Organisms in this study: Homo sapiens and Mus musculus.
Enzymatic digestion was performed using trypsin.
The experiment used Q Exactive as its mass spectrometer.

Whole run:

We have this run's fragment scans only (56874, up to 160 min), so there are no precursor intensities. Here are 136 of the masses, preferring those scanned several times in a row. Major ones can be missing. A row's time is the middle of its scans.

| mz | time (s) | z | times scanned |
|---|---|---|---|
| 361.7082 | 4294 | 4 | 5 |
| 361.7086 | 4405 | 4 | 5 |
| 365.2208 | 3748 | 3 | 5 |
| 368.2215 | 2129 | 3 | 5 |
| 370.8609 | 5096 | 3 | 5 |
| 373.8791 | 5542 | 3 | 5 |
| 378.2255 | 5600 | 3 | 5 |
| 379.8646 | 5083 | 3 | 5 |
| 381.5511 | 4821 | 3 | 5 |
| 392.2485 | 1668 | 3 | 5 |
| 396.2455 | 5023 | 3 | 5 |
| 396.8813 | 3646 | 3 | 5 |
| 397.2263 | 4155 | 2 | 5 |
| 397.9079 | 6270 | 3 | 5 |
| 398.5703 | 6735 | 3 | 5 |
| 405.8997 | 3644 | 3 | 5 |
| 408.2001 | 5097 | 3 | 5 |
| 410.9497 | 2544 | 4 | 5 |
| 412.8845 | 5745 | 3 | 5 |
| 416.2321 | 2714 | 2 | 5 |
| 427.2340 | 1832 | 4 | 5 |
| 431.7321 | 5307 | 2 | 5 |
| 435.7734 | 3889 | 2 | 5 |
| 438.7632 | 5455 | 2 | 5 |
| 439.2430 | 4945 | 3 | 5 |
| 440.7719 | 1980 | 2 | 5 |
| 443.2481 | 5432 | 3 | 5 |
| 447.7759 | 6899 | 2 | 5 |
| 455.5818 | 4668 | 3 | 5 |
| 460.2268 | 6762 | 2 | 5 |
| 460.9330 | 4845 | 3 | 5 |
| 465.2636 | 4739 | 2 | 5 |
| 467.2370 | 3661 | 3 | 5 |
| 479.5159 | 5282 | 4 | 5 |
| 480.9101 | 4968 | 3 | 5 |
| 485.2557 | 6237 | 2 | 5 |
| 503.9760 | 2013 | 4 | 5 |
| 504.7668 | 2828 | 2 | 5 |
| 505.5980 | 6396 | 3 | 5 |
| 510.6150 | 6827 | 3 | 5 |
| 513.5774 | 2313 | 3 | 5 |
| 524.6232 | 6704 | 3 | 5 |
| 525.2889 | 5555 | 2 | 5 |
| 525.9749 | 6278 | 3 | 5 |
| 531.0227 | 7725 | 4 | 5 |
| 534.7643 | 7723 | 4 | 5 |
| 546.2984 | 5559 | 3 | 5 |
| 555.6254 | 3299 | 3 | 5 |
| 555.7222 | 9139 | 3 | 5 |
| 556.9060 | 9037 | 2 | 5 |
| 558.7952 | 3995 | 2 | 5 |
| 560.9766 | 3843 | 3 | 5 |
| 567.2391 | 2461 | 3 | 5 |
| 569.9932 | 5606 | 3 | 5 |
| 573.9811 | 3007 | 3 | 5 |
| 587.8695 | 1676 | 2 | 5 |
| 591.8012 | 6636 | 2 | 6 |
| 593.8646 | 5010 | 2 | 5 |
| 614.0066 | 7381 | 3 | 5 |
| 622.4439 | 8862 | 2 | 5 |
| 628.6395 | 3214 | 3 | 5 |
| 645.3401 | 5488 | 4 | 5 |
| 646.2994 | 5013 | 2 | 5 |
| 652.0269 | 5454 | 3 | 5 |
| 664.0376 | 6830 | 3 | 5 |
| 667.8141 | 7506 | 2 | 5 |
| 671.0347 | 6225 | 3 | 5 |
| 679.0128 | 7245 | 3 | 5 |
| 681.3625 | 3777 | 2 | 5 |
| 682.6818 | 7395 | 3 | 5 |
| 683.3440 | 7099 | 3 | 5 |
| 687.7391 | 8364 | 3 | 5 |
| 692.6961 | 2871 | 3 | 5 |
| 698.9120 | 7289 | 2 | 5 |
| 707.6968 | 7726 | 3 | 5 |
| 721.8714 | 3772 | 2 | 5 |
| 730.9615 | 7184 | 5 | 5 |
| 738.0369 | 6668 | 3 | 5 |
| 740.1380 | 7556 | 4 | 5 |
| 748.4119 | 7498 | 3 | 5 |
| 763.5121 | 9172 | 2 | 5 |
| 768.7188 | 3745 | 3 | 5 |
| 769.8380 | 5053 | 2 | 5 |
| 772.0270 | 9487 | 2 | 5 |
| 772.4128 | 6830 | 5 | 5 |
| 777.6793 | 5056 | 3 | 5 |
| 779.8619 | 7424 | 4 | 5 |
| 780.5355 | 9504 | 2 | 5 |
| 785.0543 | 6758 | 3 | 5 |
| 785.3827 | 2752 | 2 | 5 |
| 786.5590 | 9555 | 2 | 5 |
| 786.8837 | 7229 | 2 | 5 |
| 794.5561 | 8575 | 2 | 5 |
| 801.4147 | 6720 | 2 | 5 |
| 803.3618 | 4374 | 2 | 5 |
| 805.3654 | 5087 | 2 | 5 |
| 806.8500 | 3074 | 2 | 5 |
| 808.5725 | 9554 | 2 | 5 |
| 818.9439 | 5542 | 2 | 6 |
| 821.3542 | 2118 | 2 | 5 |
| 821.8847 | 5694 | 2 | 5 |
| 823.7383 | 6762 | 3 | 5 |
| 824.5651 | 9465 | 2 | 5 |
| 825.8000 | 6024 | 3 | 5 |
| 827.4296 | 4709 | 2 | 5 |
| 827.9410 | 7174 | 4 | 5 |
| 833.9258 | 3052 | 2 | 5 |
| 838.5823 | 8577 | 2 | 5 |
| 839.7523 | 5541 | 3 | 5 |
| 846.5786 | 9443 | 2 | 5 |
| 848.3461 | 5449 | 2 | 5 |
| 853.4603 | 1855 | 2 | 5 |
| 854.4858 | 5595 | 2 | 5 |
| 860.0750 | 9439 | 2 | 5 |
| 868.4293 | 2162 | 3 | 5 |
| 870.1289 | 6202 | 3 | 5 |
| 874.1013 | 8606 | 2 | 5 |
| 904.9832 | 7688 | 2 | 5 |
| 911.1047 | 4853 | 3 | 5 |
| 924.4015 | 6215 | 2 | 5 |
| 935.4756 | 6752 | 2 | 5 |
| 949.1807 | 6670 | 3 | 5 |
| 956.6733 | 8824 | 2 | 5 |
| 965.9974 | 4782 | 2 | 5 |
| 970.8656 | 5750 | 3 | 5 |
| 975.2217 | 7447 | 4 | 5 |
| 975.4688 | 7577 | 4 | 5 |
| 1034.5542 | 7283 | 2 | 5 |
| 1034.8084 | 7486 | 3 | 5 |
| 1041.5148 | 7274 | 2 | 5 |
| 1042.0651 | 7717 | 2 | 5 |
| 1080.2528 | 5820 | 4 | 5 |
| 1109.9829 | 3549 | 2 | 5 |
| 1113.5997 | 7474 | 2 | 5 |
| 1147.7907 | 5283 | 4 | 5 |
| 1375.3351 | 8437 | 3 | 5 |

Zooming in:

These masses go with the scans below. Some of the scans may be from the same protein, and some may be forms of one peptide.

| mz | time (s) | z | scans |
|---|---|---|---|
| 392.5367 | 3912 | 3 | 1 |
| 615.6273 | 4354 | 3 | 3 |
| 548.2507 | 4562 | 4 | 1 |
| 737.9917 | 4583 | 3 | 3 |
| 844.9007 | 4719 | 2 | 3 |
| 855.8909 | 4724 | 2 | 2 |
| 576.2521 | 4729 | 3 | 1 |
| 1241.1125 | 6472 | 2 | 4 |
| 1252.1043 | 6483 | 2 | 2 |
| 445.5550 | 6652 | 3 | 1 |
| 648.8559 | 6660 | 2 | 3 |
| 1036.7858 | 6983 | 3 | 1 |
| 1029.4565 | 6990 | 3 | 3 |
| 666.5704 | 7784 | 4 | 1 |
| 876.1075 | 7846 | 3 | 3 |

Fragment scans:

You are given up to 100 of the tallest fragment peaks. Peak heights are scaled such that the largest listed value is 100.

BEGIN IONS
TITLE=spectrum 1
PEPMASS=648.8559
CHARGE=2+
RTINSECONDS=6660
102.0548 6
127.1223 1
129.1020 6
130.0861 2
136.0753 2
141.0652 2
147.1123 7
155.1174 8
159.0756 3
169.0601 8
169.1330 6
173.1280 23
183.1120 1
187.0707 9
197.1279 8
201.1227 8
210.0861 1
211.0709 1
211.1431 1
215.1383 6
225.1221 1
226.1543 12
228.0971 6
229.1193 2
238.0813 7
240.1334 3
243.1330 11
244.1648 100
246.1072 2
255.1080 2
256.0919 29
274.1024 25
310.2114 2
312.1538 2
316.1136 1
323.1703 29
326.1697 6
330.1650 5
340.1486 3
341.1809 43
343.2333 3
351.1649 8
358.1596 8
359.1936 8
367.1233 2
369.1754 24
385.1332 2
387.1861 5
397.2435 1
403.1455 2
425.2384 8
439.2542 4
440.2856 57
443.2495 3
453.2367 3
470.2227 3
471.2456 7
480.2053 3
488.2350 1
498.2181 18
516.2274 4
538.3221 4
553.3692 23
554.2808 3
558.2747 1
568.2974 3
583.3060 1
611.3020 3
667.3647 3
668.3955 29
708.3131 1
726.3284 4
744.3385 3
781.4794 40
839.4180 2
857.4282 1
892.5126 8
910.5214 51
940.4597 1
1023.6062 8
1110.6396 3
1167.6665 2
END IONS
Leading candidate: EGSIEIDIPVPK
Certainty: 99%
Other candidates: -
Peak labels:
- 244.1648: y2+
- 440.2856: y4+
- 910.5214: y8+
- 781.4794: y7+
- 668.3955: y6+
- 256.0919: b3-H2O+
- 274.1024: b3+
- 369.1754: b4-H2O+
- 553.3692: y5+
- 173.1280: SI-CO internal
- 498.2181: b5-H2O+
- 226.1543: y2-H2O+
- 243.1330: IE internal
- 187.0707: b2+
- 425.2384: DIPV internal
- 197.1279: PV internal
- 169.0601: b2-H2O+
- 1023.6062: y9+
- 201.1227: SI internal
- 359.1936: a4+
- 358.1596: EID internal
- 892.5126: y8-H2O+
- 471.2456: IEID internal
- 147.1123: y1+
- 169.1330: PV-CO internal
- 215.1383: IE-CO internal
- 129.1020: y1-H2O+
- 326.1697: DIP internal
- 102.0548: a1+
- 387.1861: b4+
- 330.1650: SIE internal
- 726.3284: b7-H2O+
- 439.2542: IDIP internal
- 516.2274: b5+
- 1110.6396: y10+
- 343.2333: y3+
- 340.1486: EID-H2O internal
- 744.3385: b7+
- 611.3020: b6-H2O+
- 159.0756: a2+
- 443.2495: SIEI internal
- 246.1072: a3+
- 312.1538: SIE-H2O internal
- 1167.6665: y11+
- 839.4180: b8-H2O+
- 130.0861: y1-NH3+
- 310.2114: IPV internal
- 229.1193: ID internal
- 488.2350: a5+
- 183.1120: SI-H2O internal
- 857.4282: b8+
- 211.1431: IP internal
- 225.1221: IE-H2O internal

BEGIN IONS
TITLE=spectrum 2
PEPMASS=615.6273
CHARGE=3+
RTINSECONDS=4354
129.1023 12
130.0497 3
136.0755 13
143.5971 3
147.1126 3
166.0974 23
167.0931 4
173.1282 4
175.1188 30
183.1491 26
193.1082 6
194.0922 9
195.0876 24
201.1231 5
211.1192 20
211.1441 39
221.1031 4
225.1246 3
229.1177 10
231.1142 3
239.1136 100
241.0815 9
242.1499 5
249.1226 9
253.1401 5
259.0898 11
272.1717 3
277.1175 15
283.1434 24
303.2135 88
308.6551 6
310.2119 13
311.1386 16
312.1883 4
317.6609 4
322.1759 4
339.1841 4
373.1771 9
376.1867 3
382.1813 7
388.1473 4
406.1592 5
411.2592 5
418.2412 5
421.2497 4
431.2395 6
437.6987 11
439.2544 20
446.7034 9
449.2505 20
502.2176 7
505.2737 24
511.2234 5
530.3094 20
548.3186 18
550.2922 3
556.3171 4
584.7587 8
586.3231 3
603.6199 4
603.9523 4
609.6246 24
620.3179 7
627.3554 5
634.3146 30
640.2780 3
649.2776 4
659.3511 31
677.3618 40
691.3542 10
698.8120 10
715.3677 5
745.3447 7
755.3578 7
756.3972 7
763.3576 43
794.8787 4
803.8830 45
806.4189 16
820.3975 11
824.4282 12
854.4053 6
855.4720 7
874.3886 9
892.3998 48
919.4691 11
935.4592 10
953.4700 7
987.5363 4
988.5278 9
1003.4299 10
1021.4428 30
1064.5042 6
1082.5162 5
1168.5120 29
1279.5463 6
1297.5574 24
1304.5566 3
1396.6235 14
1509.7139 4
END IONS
Leading candidate: HTPLVEFEEEESDKR
Certainty: 99%
Other candidates: -
Peak labels:
- 239.1136: b2+
- 303.2135: y2+
- 892.3998: y7+
- 803.8830: y13++
- 763.3576: y6+
- 677.3618: b6+
- 211.1441: PL internal
- 659.3511: b6-H2O+
- 175.1188: y1+
- 634.3146: y5+
- 1021.4428: y8+
- 1168.5120: y9+
- 183.1491: PL-CO internal
- 609.6246: precursor-H2O+++
- 505.2737: y4+
- 1297.5574: y10+
- 439.2544: PLVE internal
- 211.1192: a2+
- 449.2505: b4+
- 530.3094: b5-H2O+
- 548.3186: b5+
- 806.4189: b7-H2O+
- 277.1175: EF internal
- 1396.6235: y11+
- 310.2119: PLV internal
- 824.4282: b7+
- 259.0898: EE internal
- 437.6987: y7-H2O++
- 935.4592: b8-H2O+
- 698.8120: y11++
- 229.1177: VE internal
- 1003.4299: y8-H2O+
- 249.1226: EF-CO internal
- 874.3886: y7-H2O+
- 373.1771: y6-H2O++
- 241.0815: EE-H2O internal
- 446.7034: y7++
- 584.7587: y9++
- 382.1813: y6++
- 953.4700: b8+
- 745.3447: y6-H2O+
- 755.3578: y12++
- 502.2176: y8-H2O++
- 854.4053: y14++
- 1279.5463: y10-H2O+
- 308.6551: y5-H2O++
- 1064.5042: b9-H2O+
- 431.2395: b4-H2O+
- 201.1231: VE-CO internal
- 406.1592: EFE internal
- 411.2592: TPLV internal
- 253.1401: y4++
- 418.2412: y3+
- 715.3677: PLVEFE internal
- 511.2234: y8++
- 1082.5162: b9+
- 794.8787: y13-H2O++
- 388.1473: EFE-H2O internal
- 339.1841: b6++
- 649.2776: y10++
- 221.1031: b2-H2O+
- 1509.7139: y12+
- 317.6609: y5++
- 143.5971: y2-NH3++
- 640.2780: y10-H2O++
- 586.3231: PLVEF internal
- 376.1867: VEF internal

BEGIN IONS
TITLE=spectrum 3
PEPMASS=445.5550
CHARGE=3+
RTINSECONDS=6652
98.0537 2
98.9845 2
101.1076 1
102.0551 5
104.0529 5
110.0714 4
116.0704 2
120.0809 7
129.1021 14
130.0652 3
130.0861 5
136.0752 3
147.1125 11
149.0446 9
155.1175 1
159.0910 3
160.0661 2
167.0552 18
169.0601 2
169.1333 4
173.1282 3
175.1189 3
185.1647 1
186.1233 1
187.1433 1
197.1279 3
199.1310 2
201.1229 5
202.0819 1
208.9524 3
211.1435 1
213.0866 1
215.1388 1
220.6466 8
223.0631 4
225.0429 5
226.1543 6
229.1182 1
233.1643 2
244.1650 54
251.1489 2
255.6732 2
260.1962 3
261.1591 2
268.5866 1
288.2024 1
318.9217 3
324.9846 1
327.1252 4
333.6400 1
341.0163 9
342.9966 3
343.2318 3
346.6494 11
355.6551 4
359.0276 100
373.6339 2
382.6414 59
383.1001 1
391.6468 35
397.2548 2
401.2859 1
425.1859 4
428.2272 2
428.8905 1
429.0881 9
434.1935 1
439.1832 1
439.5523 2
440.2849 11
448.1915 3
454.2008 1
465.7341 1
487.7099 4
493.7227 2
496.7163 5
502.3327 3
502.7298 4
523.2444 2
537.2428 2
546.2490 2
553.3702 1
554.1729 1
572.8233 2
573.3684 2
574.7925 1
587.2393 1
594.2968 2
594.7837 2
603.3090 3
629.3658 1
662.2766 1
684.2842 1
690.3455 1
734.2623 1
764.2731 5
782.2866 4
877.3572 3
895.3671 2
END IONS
Against scan 1, this peptide measures about 37.95 Da heavier. Recurring here: scan 1's y1+, y2+, y3+, y4+ and y5+. Moved by the same mass: that scan's b5+ to 554.1729, b7+ to 782.2866, b8+ to 895.3671.
Leading candidate: EGSIEIDIPVPK, carrying a calcium ion in place of two protons (+37.947 Da) at an undetermined site
Certainty: 90%
Other candidates: -
Peak labels:
- 244.1650: y2+
- 129.1021: y1-H2O+
- 440.2849: y4+
- 147.1125: y1+
- 220.6466: y4++
- 226.1543: y2-H2O+
- 764.2731: b7-H2O+
- 102.0551: a1+
- 130.0861: y1-NH3+
- 782.2866: b7+
- 877.3572: b8-H2O+
- 603.3090: y11++
- 343.2318: y3+
- 439.5523: precursor-H2O+++
- 895.3671: b8+
- 169.0601: b2-H2O+
- 594.2968: y11-H2O++
- 574.7925: y10++
- 554.1729: b5+
- 101.1076: imm(K)
- 553.3702: y5+
- 465.7341: y8-H2O++

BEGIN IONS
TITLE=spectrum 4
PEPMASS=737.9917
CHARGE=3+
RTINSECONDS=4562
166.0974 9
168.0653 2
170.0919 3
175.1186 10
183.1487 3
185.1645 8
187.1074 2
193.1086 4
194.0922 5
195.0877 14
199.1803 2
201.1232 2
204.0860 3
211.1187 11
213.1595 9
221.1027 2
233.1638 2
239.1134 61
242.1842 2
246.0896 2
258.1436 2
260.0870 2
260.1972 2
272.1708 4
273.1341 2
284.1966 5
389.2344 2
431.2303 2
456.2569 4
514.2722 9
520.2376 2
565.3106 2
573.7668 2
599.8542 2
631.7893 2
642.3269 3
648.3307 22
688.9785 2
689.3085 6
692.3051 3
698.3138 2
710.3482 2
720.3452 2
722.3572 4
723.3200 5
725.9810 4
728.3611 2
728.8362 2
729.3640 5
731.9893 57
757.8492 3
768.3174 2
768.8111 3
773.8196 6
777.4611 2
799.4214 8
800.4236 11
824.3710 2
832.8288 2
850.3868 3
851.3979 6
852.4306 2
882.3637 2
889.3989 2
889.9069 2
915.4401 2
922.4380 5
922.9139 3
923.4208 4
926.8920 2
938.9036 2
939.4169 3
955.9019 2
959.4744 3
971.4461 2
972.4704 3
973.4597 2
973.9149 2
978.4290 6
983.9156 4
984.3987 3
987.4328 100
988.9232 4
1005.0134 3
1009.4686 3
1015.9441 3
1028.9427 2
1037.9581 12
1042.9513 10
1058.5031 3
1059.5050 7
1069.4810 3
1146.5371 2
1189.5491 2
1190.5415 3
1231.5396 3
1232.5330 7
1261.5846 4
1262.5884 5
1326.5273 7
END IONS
Relative to scan 2, the neutral mass is about 367.09 Da heavier. Shared peaks include scan 2's b2+. Moved by the same mass, divided by the ion's charge: scan 2's y10++ to 832.8288 (y13++ here), y11++ to 882.3637 (y14++ here), y12++ to 938.9036 (y15++ here), y13++ to 987.4328 (y16++ here), y14++ to 1037.9581 (y17++ here).
Leading candidate: HTPLVEFEEEESDKRESE + a sodium ion in place of a proton (+21.982 Da) (site open)
Certainty: 90%
Other candidates: -
Peak labels:
- 987.4328: y16++
- 239.1134: b2+
- 731.9893: precursor-H2O+++
- 648.3307: y5+
- 1037.9581: y17++
- 211.1187: a2+
- 213.1595: LV internal
- 185.1645: LV-CO internal
- 978.4290: y16-H2O++
- 773.8196: b13-H2O++
- 850.3868: y7+
- 692.3051: y17+++
- 882.3637: y14++
- 832.8288: y13++
- 938.9036: y15++
- 221.1027: b2-H2O+
- 520.2376: y4+
- 1028.9427: y17-H2O++

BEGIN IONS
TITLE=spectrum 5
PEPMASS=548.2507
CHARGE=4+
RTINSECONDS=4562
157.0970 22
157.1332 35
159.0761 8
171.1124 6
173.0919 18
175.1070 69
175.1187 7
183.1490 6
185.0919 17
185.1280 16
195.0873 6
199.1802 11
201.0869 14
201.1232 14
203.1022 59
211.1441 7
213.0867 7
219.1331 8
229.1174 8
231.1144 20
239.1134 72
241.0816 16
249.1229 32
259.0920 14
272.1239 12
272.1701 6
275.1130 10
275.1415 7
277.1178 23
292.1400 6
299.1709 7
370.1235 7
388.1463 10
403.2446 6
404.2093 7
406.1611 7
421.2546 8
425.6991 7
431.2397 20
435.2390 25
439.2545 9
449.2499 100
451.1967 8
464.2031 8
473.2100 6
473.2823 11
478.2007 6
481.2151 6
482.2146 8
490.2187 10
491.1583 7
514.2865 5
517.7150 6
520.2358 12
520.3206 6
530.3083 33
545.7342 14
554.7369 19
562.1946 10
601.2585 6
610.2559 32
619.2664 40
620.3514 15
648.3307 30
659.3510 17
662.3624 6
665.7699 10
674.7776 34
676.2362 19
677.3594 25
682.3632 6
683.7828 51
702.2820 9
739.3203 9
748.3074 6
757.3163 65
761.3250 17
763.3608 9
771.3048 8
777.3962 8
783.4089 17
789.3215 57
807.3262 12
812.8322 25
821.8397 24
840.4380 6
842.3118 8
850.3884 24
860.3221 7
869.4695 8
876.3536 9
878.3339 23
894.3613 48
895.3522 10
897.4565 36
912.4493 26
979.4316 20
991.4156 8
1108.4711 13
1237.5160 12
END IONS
Relative to scan 4, this peptide measures about 21.98 Da lighter. Shared peaks include that scan's b2+, y4+, y5+ and y7+. Shifted by that mass, divided by the ion's charge: scan 4's y13++ to 821.8397.
Leading candidate: HTPLVEFEEEESDKRESE
Certainty: 99%
Other candidates: -
Peak labels:
- 449.2499: b4+
- 239.1134: b2+
- 757.3163: y12++
- 683.7828: y11++
- 619.2664: y10++
- 674.7776: y11-H2O++
- 530.3083: b5-H2O+
- 249.1229: EF-CO internal
- 610.2559: y10-H2O++
- 648.3307: y5+
- 812.8322: y13-H2O++
- 677.3594: b6+
- 821.8397: y13++
- 850.3884: y7+
- 277.1178: EF internal
- 979.4316: y8+
- 431.2397: b4-H2O+
- 554.7369: y9++
- 659.3510: b6-H2O+
- 241.0816: EE-H2O internal
- 545.7342: y9-H2O++
- 201.1232: VE-CO internal
- 259.0920: EE internal
- 1108.4711: y9+
- 520.2358: y4+
- 1237.5160: y10+
- 490.2187: y8++
- 439.2545: PLVE internal
- 763.3608: y6+
- 229.1174: VE internal
- 421.2546: a4+
- 425.6991: y7++
- 211.1441: PL internal
- 406.1611: EFE internal
- 183.1490: PL-CO internal
- 748.3074: y12-H2O++
- 481.2151: y8-H2O++

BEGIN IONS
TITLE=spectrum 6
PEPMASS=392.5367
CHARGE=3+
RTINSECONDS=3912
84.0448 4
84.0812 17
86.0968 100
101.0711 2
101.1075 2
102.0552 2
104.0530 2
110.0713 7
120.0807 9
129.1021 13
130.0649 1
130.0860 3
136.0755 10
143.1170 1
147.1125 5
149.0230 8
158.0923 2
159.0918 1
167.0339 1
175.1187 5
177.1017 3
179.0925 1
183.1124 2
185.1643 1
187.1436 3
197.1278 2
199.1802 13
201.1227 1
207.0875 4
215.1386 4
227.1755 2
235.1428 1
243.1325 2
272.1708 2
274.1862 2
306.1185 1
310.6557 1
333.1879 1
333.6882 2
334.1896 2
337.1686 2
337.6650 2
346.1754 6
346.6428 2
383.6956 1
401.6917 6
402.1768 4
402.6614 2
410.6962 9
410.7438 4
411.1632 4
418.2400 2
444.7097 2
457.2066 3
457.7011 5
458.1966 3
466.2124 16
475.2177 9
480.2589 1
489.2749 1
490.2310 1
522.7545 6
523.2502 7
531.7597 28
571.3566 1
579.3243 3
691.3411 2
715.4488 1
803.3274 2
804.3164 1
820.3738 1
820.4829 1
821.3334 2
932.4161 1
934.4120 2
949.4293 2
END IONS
Leading candidate: not identified

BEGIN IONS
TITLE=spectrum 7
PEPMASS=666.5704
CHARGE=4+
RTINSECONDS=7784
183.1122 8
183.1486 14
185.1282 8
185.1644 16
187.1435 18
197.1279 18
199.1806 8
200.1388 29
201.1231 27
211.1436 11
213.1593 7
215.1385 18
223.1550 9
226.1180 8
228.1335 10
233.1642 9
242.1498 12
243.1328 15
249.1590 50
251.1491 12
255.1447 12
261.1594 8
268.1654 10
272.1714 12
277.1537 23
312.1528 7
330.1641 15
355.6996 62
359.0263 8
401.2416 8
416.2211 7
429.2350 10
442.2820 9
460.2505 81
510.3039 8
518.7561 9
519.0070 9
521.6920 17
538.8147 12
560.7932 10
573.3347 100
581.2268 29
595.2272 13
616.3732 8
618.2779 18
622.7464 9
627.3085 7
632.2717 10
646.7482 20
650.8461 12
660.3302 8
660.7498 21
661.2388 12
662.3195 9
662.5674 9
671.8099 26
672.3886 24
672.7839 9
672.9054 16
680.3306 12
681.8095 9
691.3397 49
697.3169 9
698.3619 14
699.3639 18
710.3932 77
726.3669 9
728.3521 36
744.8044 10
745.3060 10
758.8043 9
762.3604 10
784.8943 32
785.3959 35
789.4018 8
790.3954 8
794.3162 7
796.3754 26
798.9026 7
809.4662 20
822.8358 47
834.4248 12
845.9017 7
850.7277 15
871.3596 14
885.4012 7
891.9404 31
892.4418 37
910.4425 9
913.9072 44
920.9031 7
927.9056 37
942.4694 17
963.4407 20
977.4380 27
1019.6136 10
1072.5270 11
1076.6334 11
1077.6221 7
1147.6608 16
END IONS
Leading candidate: IYAEDPSNNFMPVAGPLVHLSTPR and a calcium ion in place of two protons (+37.947 Da), position not fixed by the fragments
Certainty: 40%
Other candidates: something else (confidence 60%)
Peak labels:
- 573.3347: y5+
- 460.2505: y4+
- 710.3932: y6+
- 355.6996: y6++
- 249.1590: a2+
- 796.3754: y22+++
- 672.3886: y13++
- 277.1537: b2+
- 809.4662: y7+
- 1147.6608: y11+
- 850.7277: y23+++
- 255.1447: y2-NH3+
- 272.1714: y2+
- 538.8147: y10++
- 1076.6334: y10+
- 268.1654: PVA internal
- 228.1335: VAG internal
- 662.3195: precursor-NH3++++
- 662.5674: precursor-NH3++++ 13C
- 510.3039: y9++
- 226.1180: AGP internal

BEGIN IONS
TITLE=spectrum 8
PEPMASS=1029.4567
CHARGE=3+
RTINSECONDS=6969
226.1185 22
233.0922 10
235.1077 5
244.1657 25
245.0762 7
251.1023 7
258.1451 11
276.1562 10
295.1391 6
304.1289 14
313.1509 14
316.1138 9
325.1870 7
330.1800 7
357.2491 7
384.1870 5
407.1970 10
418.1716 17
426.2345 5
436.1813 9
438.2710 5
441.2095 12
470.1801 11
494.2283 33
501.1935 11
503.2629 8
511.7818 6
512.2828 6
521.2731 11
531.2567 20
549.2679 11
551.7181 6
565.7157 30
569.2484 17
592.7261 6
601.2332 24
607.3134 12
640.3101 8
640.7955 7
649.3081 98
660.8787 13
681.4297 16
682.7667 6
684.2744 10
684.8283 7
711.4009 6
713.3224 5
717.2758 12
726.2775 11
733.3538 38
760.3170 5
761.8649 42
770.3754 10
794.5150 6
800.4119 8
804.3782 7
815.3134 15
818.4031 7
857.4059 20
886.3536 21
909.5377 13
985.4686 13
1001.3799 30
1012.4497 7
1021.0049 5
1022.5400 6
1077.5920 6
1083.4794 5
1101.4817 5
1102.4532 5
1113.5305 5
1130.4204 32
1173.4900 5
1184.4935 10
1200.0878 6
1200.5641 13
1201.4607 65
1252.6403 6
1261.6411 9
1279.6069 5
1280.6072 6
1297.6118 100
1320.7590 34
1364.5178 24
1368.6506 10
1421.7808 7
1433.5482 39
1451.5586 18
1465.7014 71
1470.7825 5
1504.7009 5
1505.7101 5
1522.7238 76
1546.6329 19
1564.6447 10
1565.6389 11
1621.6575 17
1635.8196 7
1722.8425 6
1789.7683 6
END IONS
Leading candidate: NSMHVDMADEAYSIGPAPSQQSYLSMEK
Certainty: 95%
Other candidates: -
Peak labels:
- 1297.6118: y11+
- 649.3081: y11++
- 1522.7238: y14+
- 1465.7014: y13+
- 1201.4607: b11+
- 761.8649: y14++
- 1433.5482: b13-H2O+
- 733.3538: y13++
- 494.2283: y4+
- 1130.4204: b10+
- 1001.3799: b9+
- 565.7157: b10++
- 601.2332: b11++
- 1364.5178: b12+
- 226.1185: GPA internal
- 886.3536: b8+
- 857.4059: y7+
- 1546.6329: b14-H2O+
- 1451.5586: b13+
- 1621.6575: b15+
- 569.2484: b5+
- 815.3134: b7+
- 313.1509: PSQ internal
- 1200.5641: y10+
- 985.4686: y8+
- 607.3134: y5+
- 441.2095: PSQQ internal
- 717.2758: b13-H2O++
- 501.1935: b9++
- 1565.6389: b14+ 13C
- 470.1801: b4+
- 258.1451: y2-H2O+
- 726.2775: b13++
- 684.2744: b6+
- 1564.6447: b14+
- 1368.6506: y12+
- 233.0922: YS-H2O internal
- 407.1970: y3+
- 770.3754: y6+
- 276.1562: y2+
- 316.1138: ADE internal
- 640.3101: y11-H2O++
- 640.7955: y11-NH3++
- 251.1023: YS internal
- 245.0762: DE internal
- 1635.8196: y15+
- 818.4031: y15++
- 684.8283: y12++
- 682.7667: b12++
- 1789.7683: b17+
- 592.7261: b11-NH3++
- 1722.8425: y16+
- 1280.6072: y11-H2O+ 13C
- 295.1391: PSQ-H2O internal
- 384.1870: APSQ internal
- 1279.6069: y11-H2O+
- 1505.7101: y14-NH3+
- 235.1077: AY internal
- 1504.7009: y14-H2O+
- 1113.5305: y9+

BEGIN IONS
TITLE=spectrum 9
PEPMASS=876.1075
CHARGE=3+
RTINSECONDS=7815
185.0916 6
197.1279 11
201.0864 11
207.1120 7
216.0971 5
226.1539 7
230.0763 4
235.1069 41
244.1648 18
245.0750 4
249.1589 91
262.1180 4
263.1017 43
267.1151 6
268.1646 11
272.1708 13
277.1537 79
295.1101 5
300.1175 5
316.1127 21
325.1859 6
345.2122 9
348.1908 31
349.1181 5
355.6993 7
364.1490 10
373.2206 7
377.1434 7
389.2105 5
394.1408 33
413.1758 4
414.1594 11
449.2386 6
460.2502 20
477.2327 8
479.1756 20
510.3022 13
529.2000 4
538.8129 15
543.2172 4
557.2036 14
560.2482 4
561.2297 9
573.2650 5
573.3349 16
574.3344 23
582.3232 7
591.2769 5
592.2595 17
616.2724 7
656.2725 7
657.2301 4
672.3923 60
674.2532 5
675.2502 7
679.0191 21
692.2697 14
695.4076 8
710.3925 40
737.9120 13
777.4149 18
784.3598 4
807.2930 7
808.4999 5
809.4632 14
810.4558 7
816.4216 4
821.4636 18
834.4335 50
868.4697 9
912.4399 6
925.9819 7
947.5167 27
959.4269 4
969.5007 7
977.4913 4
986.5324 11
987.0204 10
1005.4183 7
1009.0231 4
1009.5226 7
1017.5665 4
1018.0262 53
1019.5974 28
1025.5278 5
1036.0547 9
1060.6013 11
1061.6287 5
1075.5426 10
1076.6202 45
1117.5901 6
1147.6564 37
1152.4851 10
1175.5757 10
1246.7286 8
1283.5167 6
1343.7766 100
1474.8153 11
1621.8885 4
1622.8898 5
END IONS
Leading candidate: IYAEDPSN[+0.9840]NFMPVAGPLVHLSTPR
Certainty: 90%
Other candidates: IYAEDPSNN[+0.9840]FMPVAGPLVHLSTPR (confidence 10%)
The site of the modification is ambiguous.
Peak labels (first sequence):
- 1343.7766: y13+
- 249.1589: a2+
- 277.1537: b2+
- 672.3923: y13++
- 1018.0262: y19++
- 1076.6202: y10+
- 235.1069: YA internal
- 710.3925: y6+
- 1147.6564: y11+
- 348.1908: b3+
- 1019.5974: y9+
- 574.3344: y11++
- 316.1127: AED internal
- 460.2502: y4+
- 479.1756: YAED internal
- 592.2595: b5+
- 573.3349: y5+
- 538.8129: y10++
- 809.4632: y7+
- 692.2697: PSN[+0.9840]NFM internal
- 272.1708: y2+
- 737.9120: y14++
- 510.3022: y9++
- 1474.8153: y14+
- 268.1646: PVA internal
- 201.0864: AE internal
- 197.1279: PV internal
- 414.1594: PSN[+0.9840]N internal
- 1175.5757: y22++
- 1075.5426: y20++
- 1152.4851: b10+
- 364.1490: YAE internal
- 561.2297: PSN[+0.9840]NF internal
- 868.4697: y16++
- 477.2327: b4+
- 1246.7286: y12+
- 925.9819: y17++
- 1009.5226: y19-H2O++ 13C
- 969.5007: y18++
- 207.1120: YA-CO internal
- 377.1434: N[+0.9840]NF internal
- 355.6993: y6++
- 373.2206: y3+
- 1005.4183: b9+
- 185.0916: PS internal
- 325.1859: PVAG internal
- 1283.5167: b11+
- 449.2386: a4+
- 1622.8898: y15+ 13C
- 300.1175: DPS internal
- 245.0750: ED internal
- 1009.0231: y19-H2O++
- 262.1180: NF internal
- 1621.8885: y15+
- 230.0763: N[+0.9840]N internal

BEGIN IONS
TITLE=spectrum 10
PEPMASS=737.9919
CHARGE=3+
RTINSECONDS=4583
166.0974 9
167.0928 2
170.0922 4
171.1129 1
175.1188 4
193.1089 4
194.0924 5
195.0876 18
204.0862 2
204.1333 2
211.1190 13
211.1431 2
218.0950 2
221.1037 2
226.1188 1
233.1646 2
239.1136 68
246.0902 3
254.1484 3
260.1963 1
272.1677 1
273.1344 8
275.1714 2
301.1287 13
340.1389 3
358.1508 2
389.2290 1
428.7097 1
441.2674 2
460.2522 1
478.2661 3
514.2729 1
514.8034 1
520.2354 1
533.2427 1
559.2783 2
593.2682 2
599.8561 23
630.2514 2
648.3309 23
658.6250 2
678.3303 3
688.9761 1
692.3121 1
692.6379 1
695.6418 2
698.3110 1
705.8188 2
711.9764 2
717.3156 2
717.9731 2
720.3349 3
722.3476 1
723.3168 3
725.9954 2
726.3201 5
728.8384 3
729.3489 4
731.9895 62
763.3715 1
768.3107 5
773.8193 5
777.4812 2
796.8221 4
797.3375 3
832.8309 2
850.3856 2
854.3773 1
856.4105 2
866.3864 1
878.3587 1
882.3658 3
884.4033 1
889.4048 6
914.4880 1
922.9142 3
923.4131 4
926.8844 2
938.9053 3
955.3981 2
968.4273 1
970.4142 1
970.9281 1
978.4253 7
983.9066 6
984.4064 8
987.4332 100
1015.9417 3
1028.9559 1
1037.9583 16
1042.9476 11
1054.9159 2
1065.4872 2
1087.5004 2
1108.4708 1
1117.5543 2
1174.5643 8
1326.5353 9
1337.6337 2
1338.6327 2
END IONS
The same precursor as scan 4 and at about the same time. A modification may sit on another residue here, which would move the fragments between the two sites. Recurring here: scan 4's y4+, y5+, y7+, y13++, y14++, y15++, y16++ and y17++.
Leading candidate: HTPLVEFEEEESDKRESE with a sodium ion in place of a proton (+21.982 Da); the site is not settled
Certainty: 90%
Other candidates: -
Peak labels:
- 987.4332: y16++
- 239.1136: b2+
- 731.9895: precursor-H2O+++
- 648.3309: y5+
- 1037.9583: y17++
- 211.1190: a2+
- 978.4253: y16-H2O++
- 773.8193: b13-H2O++
- 768.3107: y12++
- 882.3658: y14++
- 938.9053: y15++
- 832.8309: y13++
- 221.1037: b2-H2O+
- 850.3856: y7+
- 658.6250: y16+++
- 211.1431: PL internal
- 630.2514: y10++
- 520.2354: y4+
- 1028.9559: y17-H2O++
- 1108.4708: y9+

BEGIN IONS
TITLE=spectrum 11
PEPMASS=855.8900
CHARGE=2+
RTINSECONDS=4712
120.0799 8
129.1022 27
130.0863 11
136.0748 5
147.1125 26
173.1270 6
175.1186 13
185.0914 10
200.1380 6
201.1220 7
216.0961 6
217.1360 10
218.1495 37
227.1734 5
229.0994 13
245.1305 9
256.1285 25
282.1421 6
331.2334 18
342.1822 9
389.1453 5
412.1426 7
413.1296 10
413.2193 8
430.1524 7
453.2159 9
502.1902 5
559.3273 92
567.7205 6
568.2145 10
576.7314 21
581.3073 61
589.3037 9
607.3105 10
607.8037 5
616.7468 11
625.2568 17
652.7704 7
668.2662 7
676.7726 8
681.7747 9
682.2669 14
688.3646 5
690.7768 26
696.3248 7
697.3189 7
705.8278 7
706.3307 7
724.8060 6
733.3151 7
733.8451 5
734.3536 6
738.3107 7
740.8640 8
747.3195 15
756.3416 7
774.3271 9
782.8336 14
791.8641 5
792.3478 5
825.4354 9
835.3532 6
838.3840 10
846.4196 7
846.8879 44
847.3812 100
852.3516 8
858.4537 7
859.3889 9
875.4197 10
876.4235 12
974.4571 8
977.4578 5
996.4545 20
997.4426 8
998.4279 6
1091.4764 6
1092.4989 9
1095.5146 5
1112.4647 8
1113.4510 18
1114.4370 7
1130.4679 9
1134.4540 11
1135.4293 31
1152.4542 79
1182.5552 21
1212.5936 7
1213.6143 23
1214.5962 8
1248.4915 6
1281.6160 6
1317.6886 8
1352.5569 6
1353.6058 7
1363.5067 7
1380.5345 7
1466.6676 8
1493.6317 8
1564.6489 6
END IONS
Leading candidate: QGDEVSVHYDPMIAK plus a sodium ion in place of a proton (+21.982 Da), site not determined
Certainty: 90%
Other candidates: -
Peak labels:
- 847.3812: precursor-NH3++
- 559.3273: y5+
- 1152.4542: b10+
- 846.8879: precursor-H2O++
- 218.1495: y2+
- 1135.4293: b10-NH3+
- 129.1022: y1-H2O+
- 690.7768: b12++
- 147.1125: y1+
- 1182.5552: y10+
- 576.7314: b10++
- 996.4545: y8+
- 331.2334: y3+
- 625.2568: b11++
- 747.3195: b13++
- 682.2669: b12-NH3++
- 782.8336: b14++
- 229.0994: PM internal
- 130.0863: y1-NH3+
- 1134.4540: b10-H2O+
- 616.7468: b11-NH3++
- 568.2145: b10-NH3++
- 217.1360: MI-CO internal
- 413.1296: b4-NH3+
- 681.7747: b12-H2O++
- 859.3889: y7+
- 774.3271: b14-NH3++
- 245.1305: MI internal
- 342.1822: PMI internal
- 413.2193: PMIA internal
- 1493.6317: b13+
- 997.4426: b9-H2O+
- 706.3307: y12++ 13C
- 201.1220: y2-NH3+
- 696.3248: y6+
- 738.3107: b13-H2O++
- 430.1524: b4+
- 1363.5067: b12-NH3+
- 412.1426: b4-H2O+
- 705.8278: y12++
- 697.3189: b7-H2O+
- 1380.5345: b12+
- 567.7205: b10-H2O++
- 835.3532: b8-NH3+
- 200.1380: y2-H2O+
- 1281.6160: y11+
- 998.4279: b9-NH3+
- 1352.5569: a12+
- 1564.6489: b14+
- 1095.5146: y9+
- 791.8641: y14++
- 136.0748: imm(Y)

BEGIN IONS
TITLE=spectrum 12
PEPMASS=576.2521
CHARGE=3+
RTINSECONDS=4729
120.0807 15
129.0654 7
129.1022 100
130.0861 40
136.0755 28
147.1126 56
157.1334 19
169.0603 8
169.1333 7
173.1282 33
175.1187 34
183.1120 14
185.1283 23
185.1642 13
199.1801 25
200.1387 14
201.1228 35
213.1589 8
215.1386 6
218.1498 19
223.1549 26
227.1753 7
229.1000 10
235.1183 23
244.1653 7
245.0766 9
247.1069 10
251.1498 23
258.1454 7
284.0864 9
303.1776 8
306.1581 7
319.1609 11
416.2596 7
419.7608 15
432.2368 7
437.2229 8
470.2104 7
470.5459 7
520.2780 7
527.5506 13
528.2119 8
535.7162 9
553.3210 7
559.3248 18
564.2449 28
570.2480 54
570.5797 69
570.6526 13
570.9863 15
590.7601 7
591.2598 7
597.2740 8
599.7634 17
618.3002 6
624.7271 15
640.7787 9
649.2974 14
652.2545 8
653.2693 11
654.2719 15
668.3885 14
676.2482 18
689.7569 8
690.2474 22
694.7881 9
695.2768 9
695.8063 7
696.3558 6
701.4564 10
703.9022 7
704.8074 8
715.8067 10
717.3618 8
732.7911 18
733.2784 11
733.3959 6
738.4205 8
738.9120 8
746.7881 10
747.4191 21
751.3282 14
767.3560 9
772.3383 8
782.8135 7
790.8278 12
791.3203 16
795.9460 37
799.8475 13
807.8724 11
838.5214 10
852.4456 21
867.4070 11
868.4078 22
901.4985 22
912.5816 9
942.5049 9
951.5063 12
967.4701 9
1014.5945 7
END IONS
Leading candidate: QGDEVSVHYDPMIAK + a calcium ion in place of two protons (+37.947 Da) (site open)
Certainty: 40%
Other candidates: something else (confidence 60%)
Peak labels:
- 129.1022: y1-H2O+
- 570.5797: precursor-NH3+++
- 147.1126: y1+
- 570.2480: precursor-H2O+++
- 130.0861: y1-NH3+
- 201.1228: y2-NH3+
- 136.0755: imm(Y)
- 690.2474: b12-NH3++
- 218.1498: y2+
- 559.3248: y5+
- 599.7634: y10++
- 791.3203: y14-NH3++
- 624.7271: b11-NH3++
- 649.2974: y11++
- 200.1387: y2-H2O+
- 799.8475: y14++
- 790.8278: b14++
- 746.7881: b13-NH3++
- 284.0864: b3-NH3+
- 640.7787: y11-NH3++
- 695.2768: y6-NH3+
- 689.7569: b12-H2O++
- 704.8074: y12-H2O++
- 169.0603: b2-NH3+
- 591.2598: y10-NH3++
- 590.7601: y10-H2O++

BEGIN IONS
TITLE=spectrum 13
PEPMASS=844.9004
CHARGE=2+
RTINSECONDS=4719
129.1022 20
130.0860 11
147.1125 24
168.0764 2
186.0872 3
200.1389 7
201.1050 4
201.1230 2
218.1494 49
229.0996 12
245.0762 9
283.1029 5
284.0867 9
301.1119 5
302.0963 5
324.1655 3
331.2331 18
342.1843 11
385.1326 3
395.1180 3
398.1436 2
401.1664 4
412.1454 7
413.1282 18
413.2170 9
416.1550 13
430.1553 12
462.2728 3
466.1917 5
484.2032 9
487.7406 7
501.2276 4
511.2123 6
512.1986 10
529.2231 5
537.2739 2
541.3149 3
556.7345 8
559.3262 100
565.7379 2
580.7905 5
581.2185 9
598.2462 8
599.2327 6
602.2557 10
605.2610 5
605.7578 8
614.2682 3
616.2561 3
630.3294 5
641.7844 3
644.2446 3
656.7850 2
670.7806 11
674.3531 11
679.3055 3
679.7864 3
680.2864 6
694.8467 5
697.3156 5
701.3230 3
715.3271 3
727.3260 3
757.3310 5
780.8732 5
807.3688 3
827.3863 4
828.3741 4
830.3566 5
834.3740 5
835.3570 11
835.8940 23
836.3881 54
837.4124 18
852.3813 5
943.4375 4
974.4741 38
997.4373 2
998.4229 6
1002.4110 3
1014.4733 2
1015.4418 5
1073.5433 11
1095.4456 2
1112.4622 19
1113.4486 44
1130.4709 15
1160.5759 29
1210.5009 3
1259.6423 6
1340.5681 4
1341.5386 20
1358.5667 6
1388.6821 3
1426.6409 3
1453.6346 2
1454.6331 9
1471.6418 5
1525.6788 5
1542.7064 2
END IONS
Compared with scan 11, this peptide measures about 21.98 Da lighter. Recurring here: scan 11's b4+, y1+, y2+, y3+ and y5+. Shifted by that mass, divided by the ion's charge: that scan's b10+ to 1130.4709, b10++ to 565.7379, b11++ to 614.2682, b12+ to 1358.5667, b12++ to 679.7864.
Leading candidate: QGDEVSVHYDPMIAK
Certainty: 99%
Other candidates: -
Peak labels:
- 559.3262: y5+
- 836.3881: precursor-NH3++
- 218.1494: y2+
- 1113.4486: b10-NH3+
- 974.4741: y8+
- 1160.5759: y10+
- 147.1125: y1+
- 835.8940: precursor-H2O++
- 129.1022: y1-H2O+
- 1341.5386: b12-NH3+
- 1112.4622: b10-H2O+
- 331.2331: y3+
- 837.4124: y7+
- 413.1282: b4-NH3+
- 1130.4709: b10+
- 416.1550: HYD internal
- 430.1553: b4+
- 229.0996: PM internal
- 674.3531: y6+
- 670.7806: b12-H2O++
- 1073.5433: y9+
- 342.1843: PMI internal
- 835.3570: b8-NH3+
- 130.0860: y1-NH3+
- 512.1986: b5-NH3+
- 245.0762: DE internal
- 1454.6331: b13-NH3+
- 284.0867: b3-NH3+
- 556.7345: b10-H2O++
- 598.2462: b6-H2O+
- 605.7578: b11-NH3++
- 200.1389: y2-H2O+
- 412.1454: b4-H2O+
- 487.7406: y8++
- 1259.6423: y11+
- 1358.5667: b12+
- 599.2327: b6-NH3+
- 998.4229: b9-NH3+
- 511.2123: b5-H2O+
- 697.3156: b7-H2O+
- 694.8467: y12++
- 852.3813: b8+
- 301.1119: b3+
- 780.8732: y14++
- 283.1029: b3-H2O+
- 605.2610: b11-H2O++
- 1015.4418: b9+
- 580.7905: y10++
- 302.0963: GDE internal
- 529.2231: b5+
- 834.3740: b8-H2O+
- 1471.6418: b13+
- 630.3294: y11++
- 501.2276: a5+
- 201.1050: PM-CO internal
- 401.1664: GDEV internal
- 616.2561: b6+
- 186.0872: b2+
- 1388.6821: y12+
- 679.7864: b12++
- 1210.5009: b11-NH3+
- 727.3260: b13-H2O++
- 462.2728: y4+
- 614.2682: b11++
- 324.1655: SVH internal
- 715.3271: b7+
- 997.4373: b9-H2O+
- 537.2739: y9++
- 168.0764: b2-H2O+
- 201.1230: y2-NH3+
- 565.7379: b10++
- 1453.6346: b13-H2O+

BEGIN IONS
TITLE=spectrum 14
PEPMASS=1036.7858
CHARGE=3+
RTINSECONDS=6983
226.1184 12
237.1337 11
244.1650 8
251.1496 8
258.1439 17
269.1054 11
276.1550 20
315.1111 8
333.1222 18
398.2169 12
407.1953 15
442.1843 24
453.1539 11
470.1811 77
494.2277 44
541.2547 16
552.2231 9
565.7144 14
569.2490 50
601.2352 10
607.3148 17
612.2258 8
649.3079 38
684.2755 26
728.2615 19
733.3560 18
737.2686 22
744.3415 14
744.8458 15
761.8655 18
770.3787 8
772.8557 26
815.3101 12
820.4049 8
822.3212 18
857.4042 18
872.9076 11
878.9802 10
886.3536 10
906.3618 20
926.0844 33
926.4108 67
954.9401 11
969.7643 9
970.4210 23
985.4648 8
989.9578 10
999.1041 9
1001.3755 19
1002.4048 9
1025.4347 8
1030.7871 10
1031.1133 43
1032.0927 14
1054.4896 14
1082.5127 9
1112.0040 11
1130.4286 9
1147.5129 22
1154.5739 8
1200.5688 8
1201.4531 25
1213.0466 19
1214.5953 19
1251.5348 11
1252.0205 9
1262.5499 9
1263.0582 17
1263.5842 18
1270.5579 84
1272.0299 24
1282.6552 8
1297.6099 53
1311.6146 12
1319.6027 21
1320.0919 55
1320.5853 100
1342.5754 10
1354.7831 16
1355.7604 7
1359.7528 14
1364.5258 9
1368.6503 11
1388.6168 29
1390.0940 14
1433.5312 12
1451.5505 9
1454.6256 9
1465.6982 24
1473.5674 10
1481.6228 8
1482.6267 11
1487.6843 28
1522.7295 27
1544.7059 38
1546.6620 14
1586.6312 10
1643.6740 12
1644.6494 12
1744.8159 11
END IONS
Leading candidate: unassigned

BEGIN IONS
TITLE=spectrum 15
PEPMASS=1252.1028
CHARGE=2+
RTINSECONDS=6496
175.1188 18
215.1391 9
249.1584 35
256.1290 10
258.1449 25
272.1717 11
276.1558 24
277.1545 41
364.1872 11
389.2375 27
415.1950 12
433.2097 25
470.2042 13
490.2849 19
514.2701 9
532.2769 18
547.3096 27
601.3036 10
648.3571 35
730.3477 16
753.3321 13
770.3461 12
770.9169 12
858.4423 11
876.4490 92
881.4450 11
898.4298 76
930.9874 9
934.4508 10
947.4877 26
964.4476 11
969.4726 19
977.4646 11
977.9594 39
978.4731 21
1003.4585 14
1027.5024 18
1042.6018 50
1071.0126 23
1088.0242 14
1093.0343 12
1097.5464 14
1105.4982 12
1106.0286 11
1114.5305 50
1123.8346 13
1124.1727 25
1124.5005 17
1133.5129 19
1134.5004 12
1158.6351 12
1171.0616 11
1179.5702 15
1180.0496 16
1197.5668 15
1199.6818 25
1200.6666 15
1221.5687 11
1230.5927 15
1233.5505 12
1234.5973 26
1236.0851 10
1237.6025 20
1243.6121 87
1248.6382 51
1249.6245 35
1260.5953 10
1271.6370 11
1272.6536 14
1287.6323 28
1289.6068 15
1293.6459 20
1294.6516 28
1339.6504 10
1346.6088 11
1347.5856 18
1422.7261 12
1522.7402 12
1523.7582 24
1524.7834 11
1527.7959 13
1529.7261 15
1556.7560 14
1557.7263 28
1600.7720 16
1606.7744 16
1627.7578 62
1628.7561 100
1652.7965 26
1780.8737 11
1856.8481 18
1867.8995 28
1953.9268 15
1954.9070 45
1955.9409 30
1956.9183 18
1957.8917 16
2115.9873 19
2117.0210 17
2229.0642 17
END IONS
Leading candidate: no confident match

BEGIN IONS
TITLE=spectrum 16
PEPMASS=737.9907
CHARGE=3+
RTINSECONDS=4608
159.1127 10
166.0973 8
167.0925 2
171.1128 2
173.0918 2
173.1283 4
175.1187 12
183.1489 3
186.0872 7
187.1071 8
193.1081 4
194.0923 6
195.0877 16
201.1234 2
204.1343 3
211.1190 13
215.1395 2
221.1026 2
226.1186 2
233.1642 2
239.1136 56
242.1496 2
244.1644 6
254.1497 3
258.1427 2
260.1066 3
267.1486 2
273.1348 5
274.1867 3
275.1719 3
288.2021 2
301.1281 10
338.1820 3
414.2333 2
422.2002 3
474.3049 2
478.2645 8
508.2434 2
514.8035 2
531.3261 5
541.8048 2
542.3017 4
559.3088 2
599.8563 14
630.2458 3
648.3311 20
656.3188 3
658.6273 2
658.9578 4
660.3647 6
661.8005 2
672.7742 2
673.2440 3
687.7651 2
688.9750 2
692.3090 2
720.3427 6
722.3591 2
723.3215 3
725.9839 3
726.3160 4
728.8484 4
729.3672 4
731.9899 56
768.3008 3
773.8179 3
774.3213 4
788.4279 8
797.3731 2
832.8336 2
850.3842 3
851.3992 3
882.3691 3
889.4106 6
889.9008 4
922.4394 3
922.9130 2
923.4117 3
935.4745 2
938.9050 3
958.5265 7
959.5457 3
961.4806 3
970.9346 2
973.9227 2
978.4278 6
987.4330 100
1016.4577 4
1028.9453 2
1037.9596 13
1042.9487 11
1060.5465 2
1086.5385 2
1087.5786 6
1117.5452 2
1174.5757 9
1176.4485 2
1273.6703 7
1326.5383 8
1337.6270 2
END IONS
The same precursor as scan 4. A modification may sit on another residue here, which would move the fragments between the two sites. Shared peaks include that scan's y5+, y7+, y13++, y14++, y15++, y16++, y17++ and y17+++.
Leading candidate: HTPLVEFEEEESDKRESE plus a sodium ion in place of a proton (+21.982 Da), site not determined
Certainty: 90%
Other candidates: -
Peak labels:
- 987.4330: y16++
- 731.9899: precursor-H2O+++
- 239.1136: b2+
- 648.3311: y5+
- 211.1190: a2+
- 1037.9596: y17++
- 978.4278: y16-H2O++
- 774.3213: b13-H2O++ 13C
- 658.9578: y16+++ 13C
- 773.8179: b13-H2O++
- 630.2458: y10++
- 882.3691: y14++
- 850.3842: y7+
- 938.9050: y15++
- 768.3008: y12++
- 1028.9453: y17-H2O++
- 692.3090: y17+++
- 658.6273: y16+++
- 221.1026: b2-H2O+
- 935.4745: b8-H2O+
- 832.8336: y13++

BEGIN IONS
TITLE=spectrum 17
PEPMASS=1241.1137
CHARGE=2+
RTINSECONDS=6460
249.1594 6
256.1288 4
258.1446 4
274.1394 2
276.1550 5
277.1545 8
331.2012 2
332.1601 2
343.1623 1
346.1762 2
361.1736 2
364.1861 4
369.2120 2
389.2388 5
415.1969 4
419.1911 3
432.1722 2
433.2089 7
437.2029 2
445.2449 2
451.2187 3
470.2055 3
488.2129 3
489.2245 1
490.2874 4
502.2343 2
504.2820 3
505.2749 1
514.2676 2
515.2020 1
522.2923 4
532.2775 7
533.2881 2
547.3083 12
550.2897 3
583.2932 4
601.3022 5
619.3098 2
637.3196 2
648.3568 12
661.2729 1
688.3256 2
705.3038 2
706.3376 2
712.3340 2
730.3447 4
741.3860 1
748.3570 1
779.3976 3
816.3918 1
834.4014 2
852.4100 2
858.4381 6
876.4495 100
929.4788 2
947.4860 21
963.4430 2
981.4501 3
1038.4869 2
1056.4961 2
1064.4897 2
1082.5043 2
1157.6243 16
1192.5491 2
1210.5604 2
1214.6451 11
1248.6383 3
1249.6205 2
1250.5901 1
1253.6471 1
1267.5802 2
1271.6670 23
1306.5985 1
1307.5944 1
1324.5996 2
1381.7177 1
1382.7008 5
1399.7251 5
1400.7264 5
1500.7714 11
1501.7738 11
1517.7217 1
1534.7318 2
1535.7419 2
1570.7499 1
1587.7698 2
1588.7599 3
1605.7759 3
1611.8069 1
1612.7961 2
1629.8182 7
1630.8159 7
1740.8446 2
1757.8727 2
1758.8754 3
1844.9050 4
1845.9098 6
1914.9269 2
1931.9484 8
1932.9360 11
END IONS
Leading candidate: YLSSVSSQETQGGPLAPMTGTIEK
Certainty: 99%
Other candidates: -
Peak labels:
- 876.4495: y8+
- 1271.6670: y13+
- 947.4860: y9+
- 1157.6243: y11+
- 648.3568: y6+
- 547.3083: y5+
- 1932.9360: y19+ 13C
- 1501.7738: y15+ 13C
- 1214.6451: y12+
- 1500.7714: y15+
- 277.1545: b2+
- 1931.9484: y19+
- 1630.8159: y16+ 13C
- 433.2089: b4-H2O+
- 1629.8182: y16+
- 532.2775: b5-H2O+
- 858.4381: y8-H2O+
- 249.1594: a2+
- 1845.9098: y18+ 13C
- 1382.7008: y14-NH3+
- 276.1550: y2+
- 601.3022: PMTGTI internal
- 1400.7264: y14+ 13C
- 1399.7251: y14+
- 389.2388: y3+
- 364.1861: b3+
- 256.1288: SSV-H2O internal
- 522.2923: a5+
- 1844.9050: y18+
- 258.1446: y2-H2O+
- 490.2874: y4+
- 981.4501: b9+
- 550.2897: b5+
- 1758.8754: y17+ 13C
- 1605.7759: b16+
- 1588.7599: b16-NH3+
- 451.2187: b4+
- 779.3976: y7+
- 619.3098: b6-H2O+
- 1757.8727: y17+
- 834.4014: b8-H2O+
- 1064.4897: b10-H2O+
- 852.4100: b8+
- 274.1394: SSV internal
- 1587.7698: b16-H2O+
- 432.1722: SSQE internal
- 637.3196: b6+
- 1210.5604: b11+
- 963.4430: b9-H2O+
- 346.1762: b3-H2O+
- 1324.5996: b13+
- 1740.8446: y17-NH3+
- 1535.7419: b15+ 13C
- 1082.5043: b10+
- 361.1736: SSVS internal
- 1267.5802: b12+
- 1914.9269: y19-NH3+
- 1612.7961: y16-NH3+
- 1192.5491: b11-H2O+
- 929.4788: y9-H2O+
- 1534.7318: b15+
- 706.3376: b7-H2O+
- 1307.5944: b13-H2O+ 13C
- 1253.6471: y13-H2O+
- 1517.7217: b15-NH3+
- 1611.8069: y16-H2O+
- 1306.5985: b13-H2O+
- 1381.7177: y14-H2O+

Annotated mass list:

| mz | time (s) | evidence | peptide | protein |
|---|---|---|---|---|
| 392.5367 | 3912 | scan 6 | no label | - |
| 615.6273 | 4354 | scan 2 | HTPLVEFEEEESDKR | MCCC1 |
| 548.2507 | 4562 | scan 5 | HTPLVEFEEEESDKRESE | MCCC1 |
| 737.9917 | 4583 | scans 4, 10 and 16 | HTPLVEFEEEESDKRESE with a sodium ion in place of a proton (+21.982 Da) (unlocalised) | MCCC1 |
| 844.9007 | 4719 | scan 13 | QGDEVSVHYDPMIAK | MCCC1 |
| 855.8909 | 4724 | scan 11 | QGDEVSVHYDPMIAK + a sodium ion in place of a proton (+21.982 Da) (site open) | MCCC1 |
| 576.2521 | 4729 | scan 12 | QGDEVSVHYDPMIAK, carrying a calcium ion in place of two protons (+37.947 Da) at an undetermined site (only a guess) | MCCC1, if the peptide is right |
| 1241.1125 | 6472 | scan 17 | YLSSVSSQETQGGPLAPMTGTIEK | MCCC1 |
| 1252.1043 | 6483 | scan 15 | no label | - |
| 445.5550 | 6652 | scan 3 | EGSIEIDIPVPK + a calcium ion in place of two protons (+37.947 Da) (site open) | MCCC1 |
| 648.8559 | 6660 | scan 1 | EGSIEIDIPVPK | MCCC1 |
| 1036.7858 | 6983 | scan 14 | no label | - |
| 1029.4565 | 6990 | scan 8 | NSMHVDMADEAYSIGPAPSQQSYLSMEK | MCCC1 |
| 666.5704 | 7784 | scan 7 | IYAEDPSNNFMPVAGPLVHLSTPR + a calcium ion in place of two protons (+37.947 Da) (site open) (only a guess) | MCCC1, if the peptide is right |
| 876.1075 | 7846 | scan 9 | IYAEDPSN[+0.9840]NFMPVAGPLVHLSTPR (site uncertain) | MCCC1 |

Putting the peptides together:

- Scans 1, 2, 3, 4, 5, 8, 9, 10, 11, 13, 16 and 17: 7 peptides of Methylcrotonoyl-CoA carboxylase subunit alpha, mitochondrial (MCCC1, Q96RQ3). These scans cover residues 85-112, 386-409, 422-436, 624-659 and 708-725 of its 725 residues. Scans 7 and 12 may belong here too.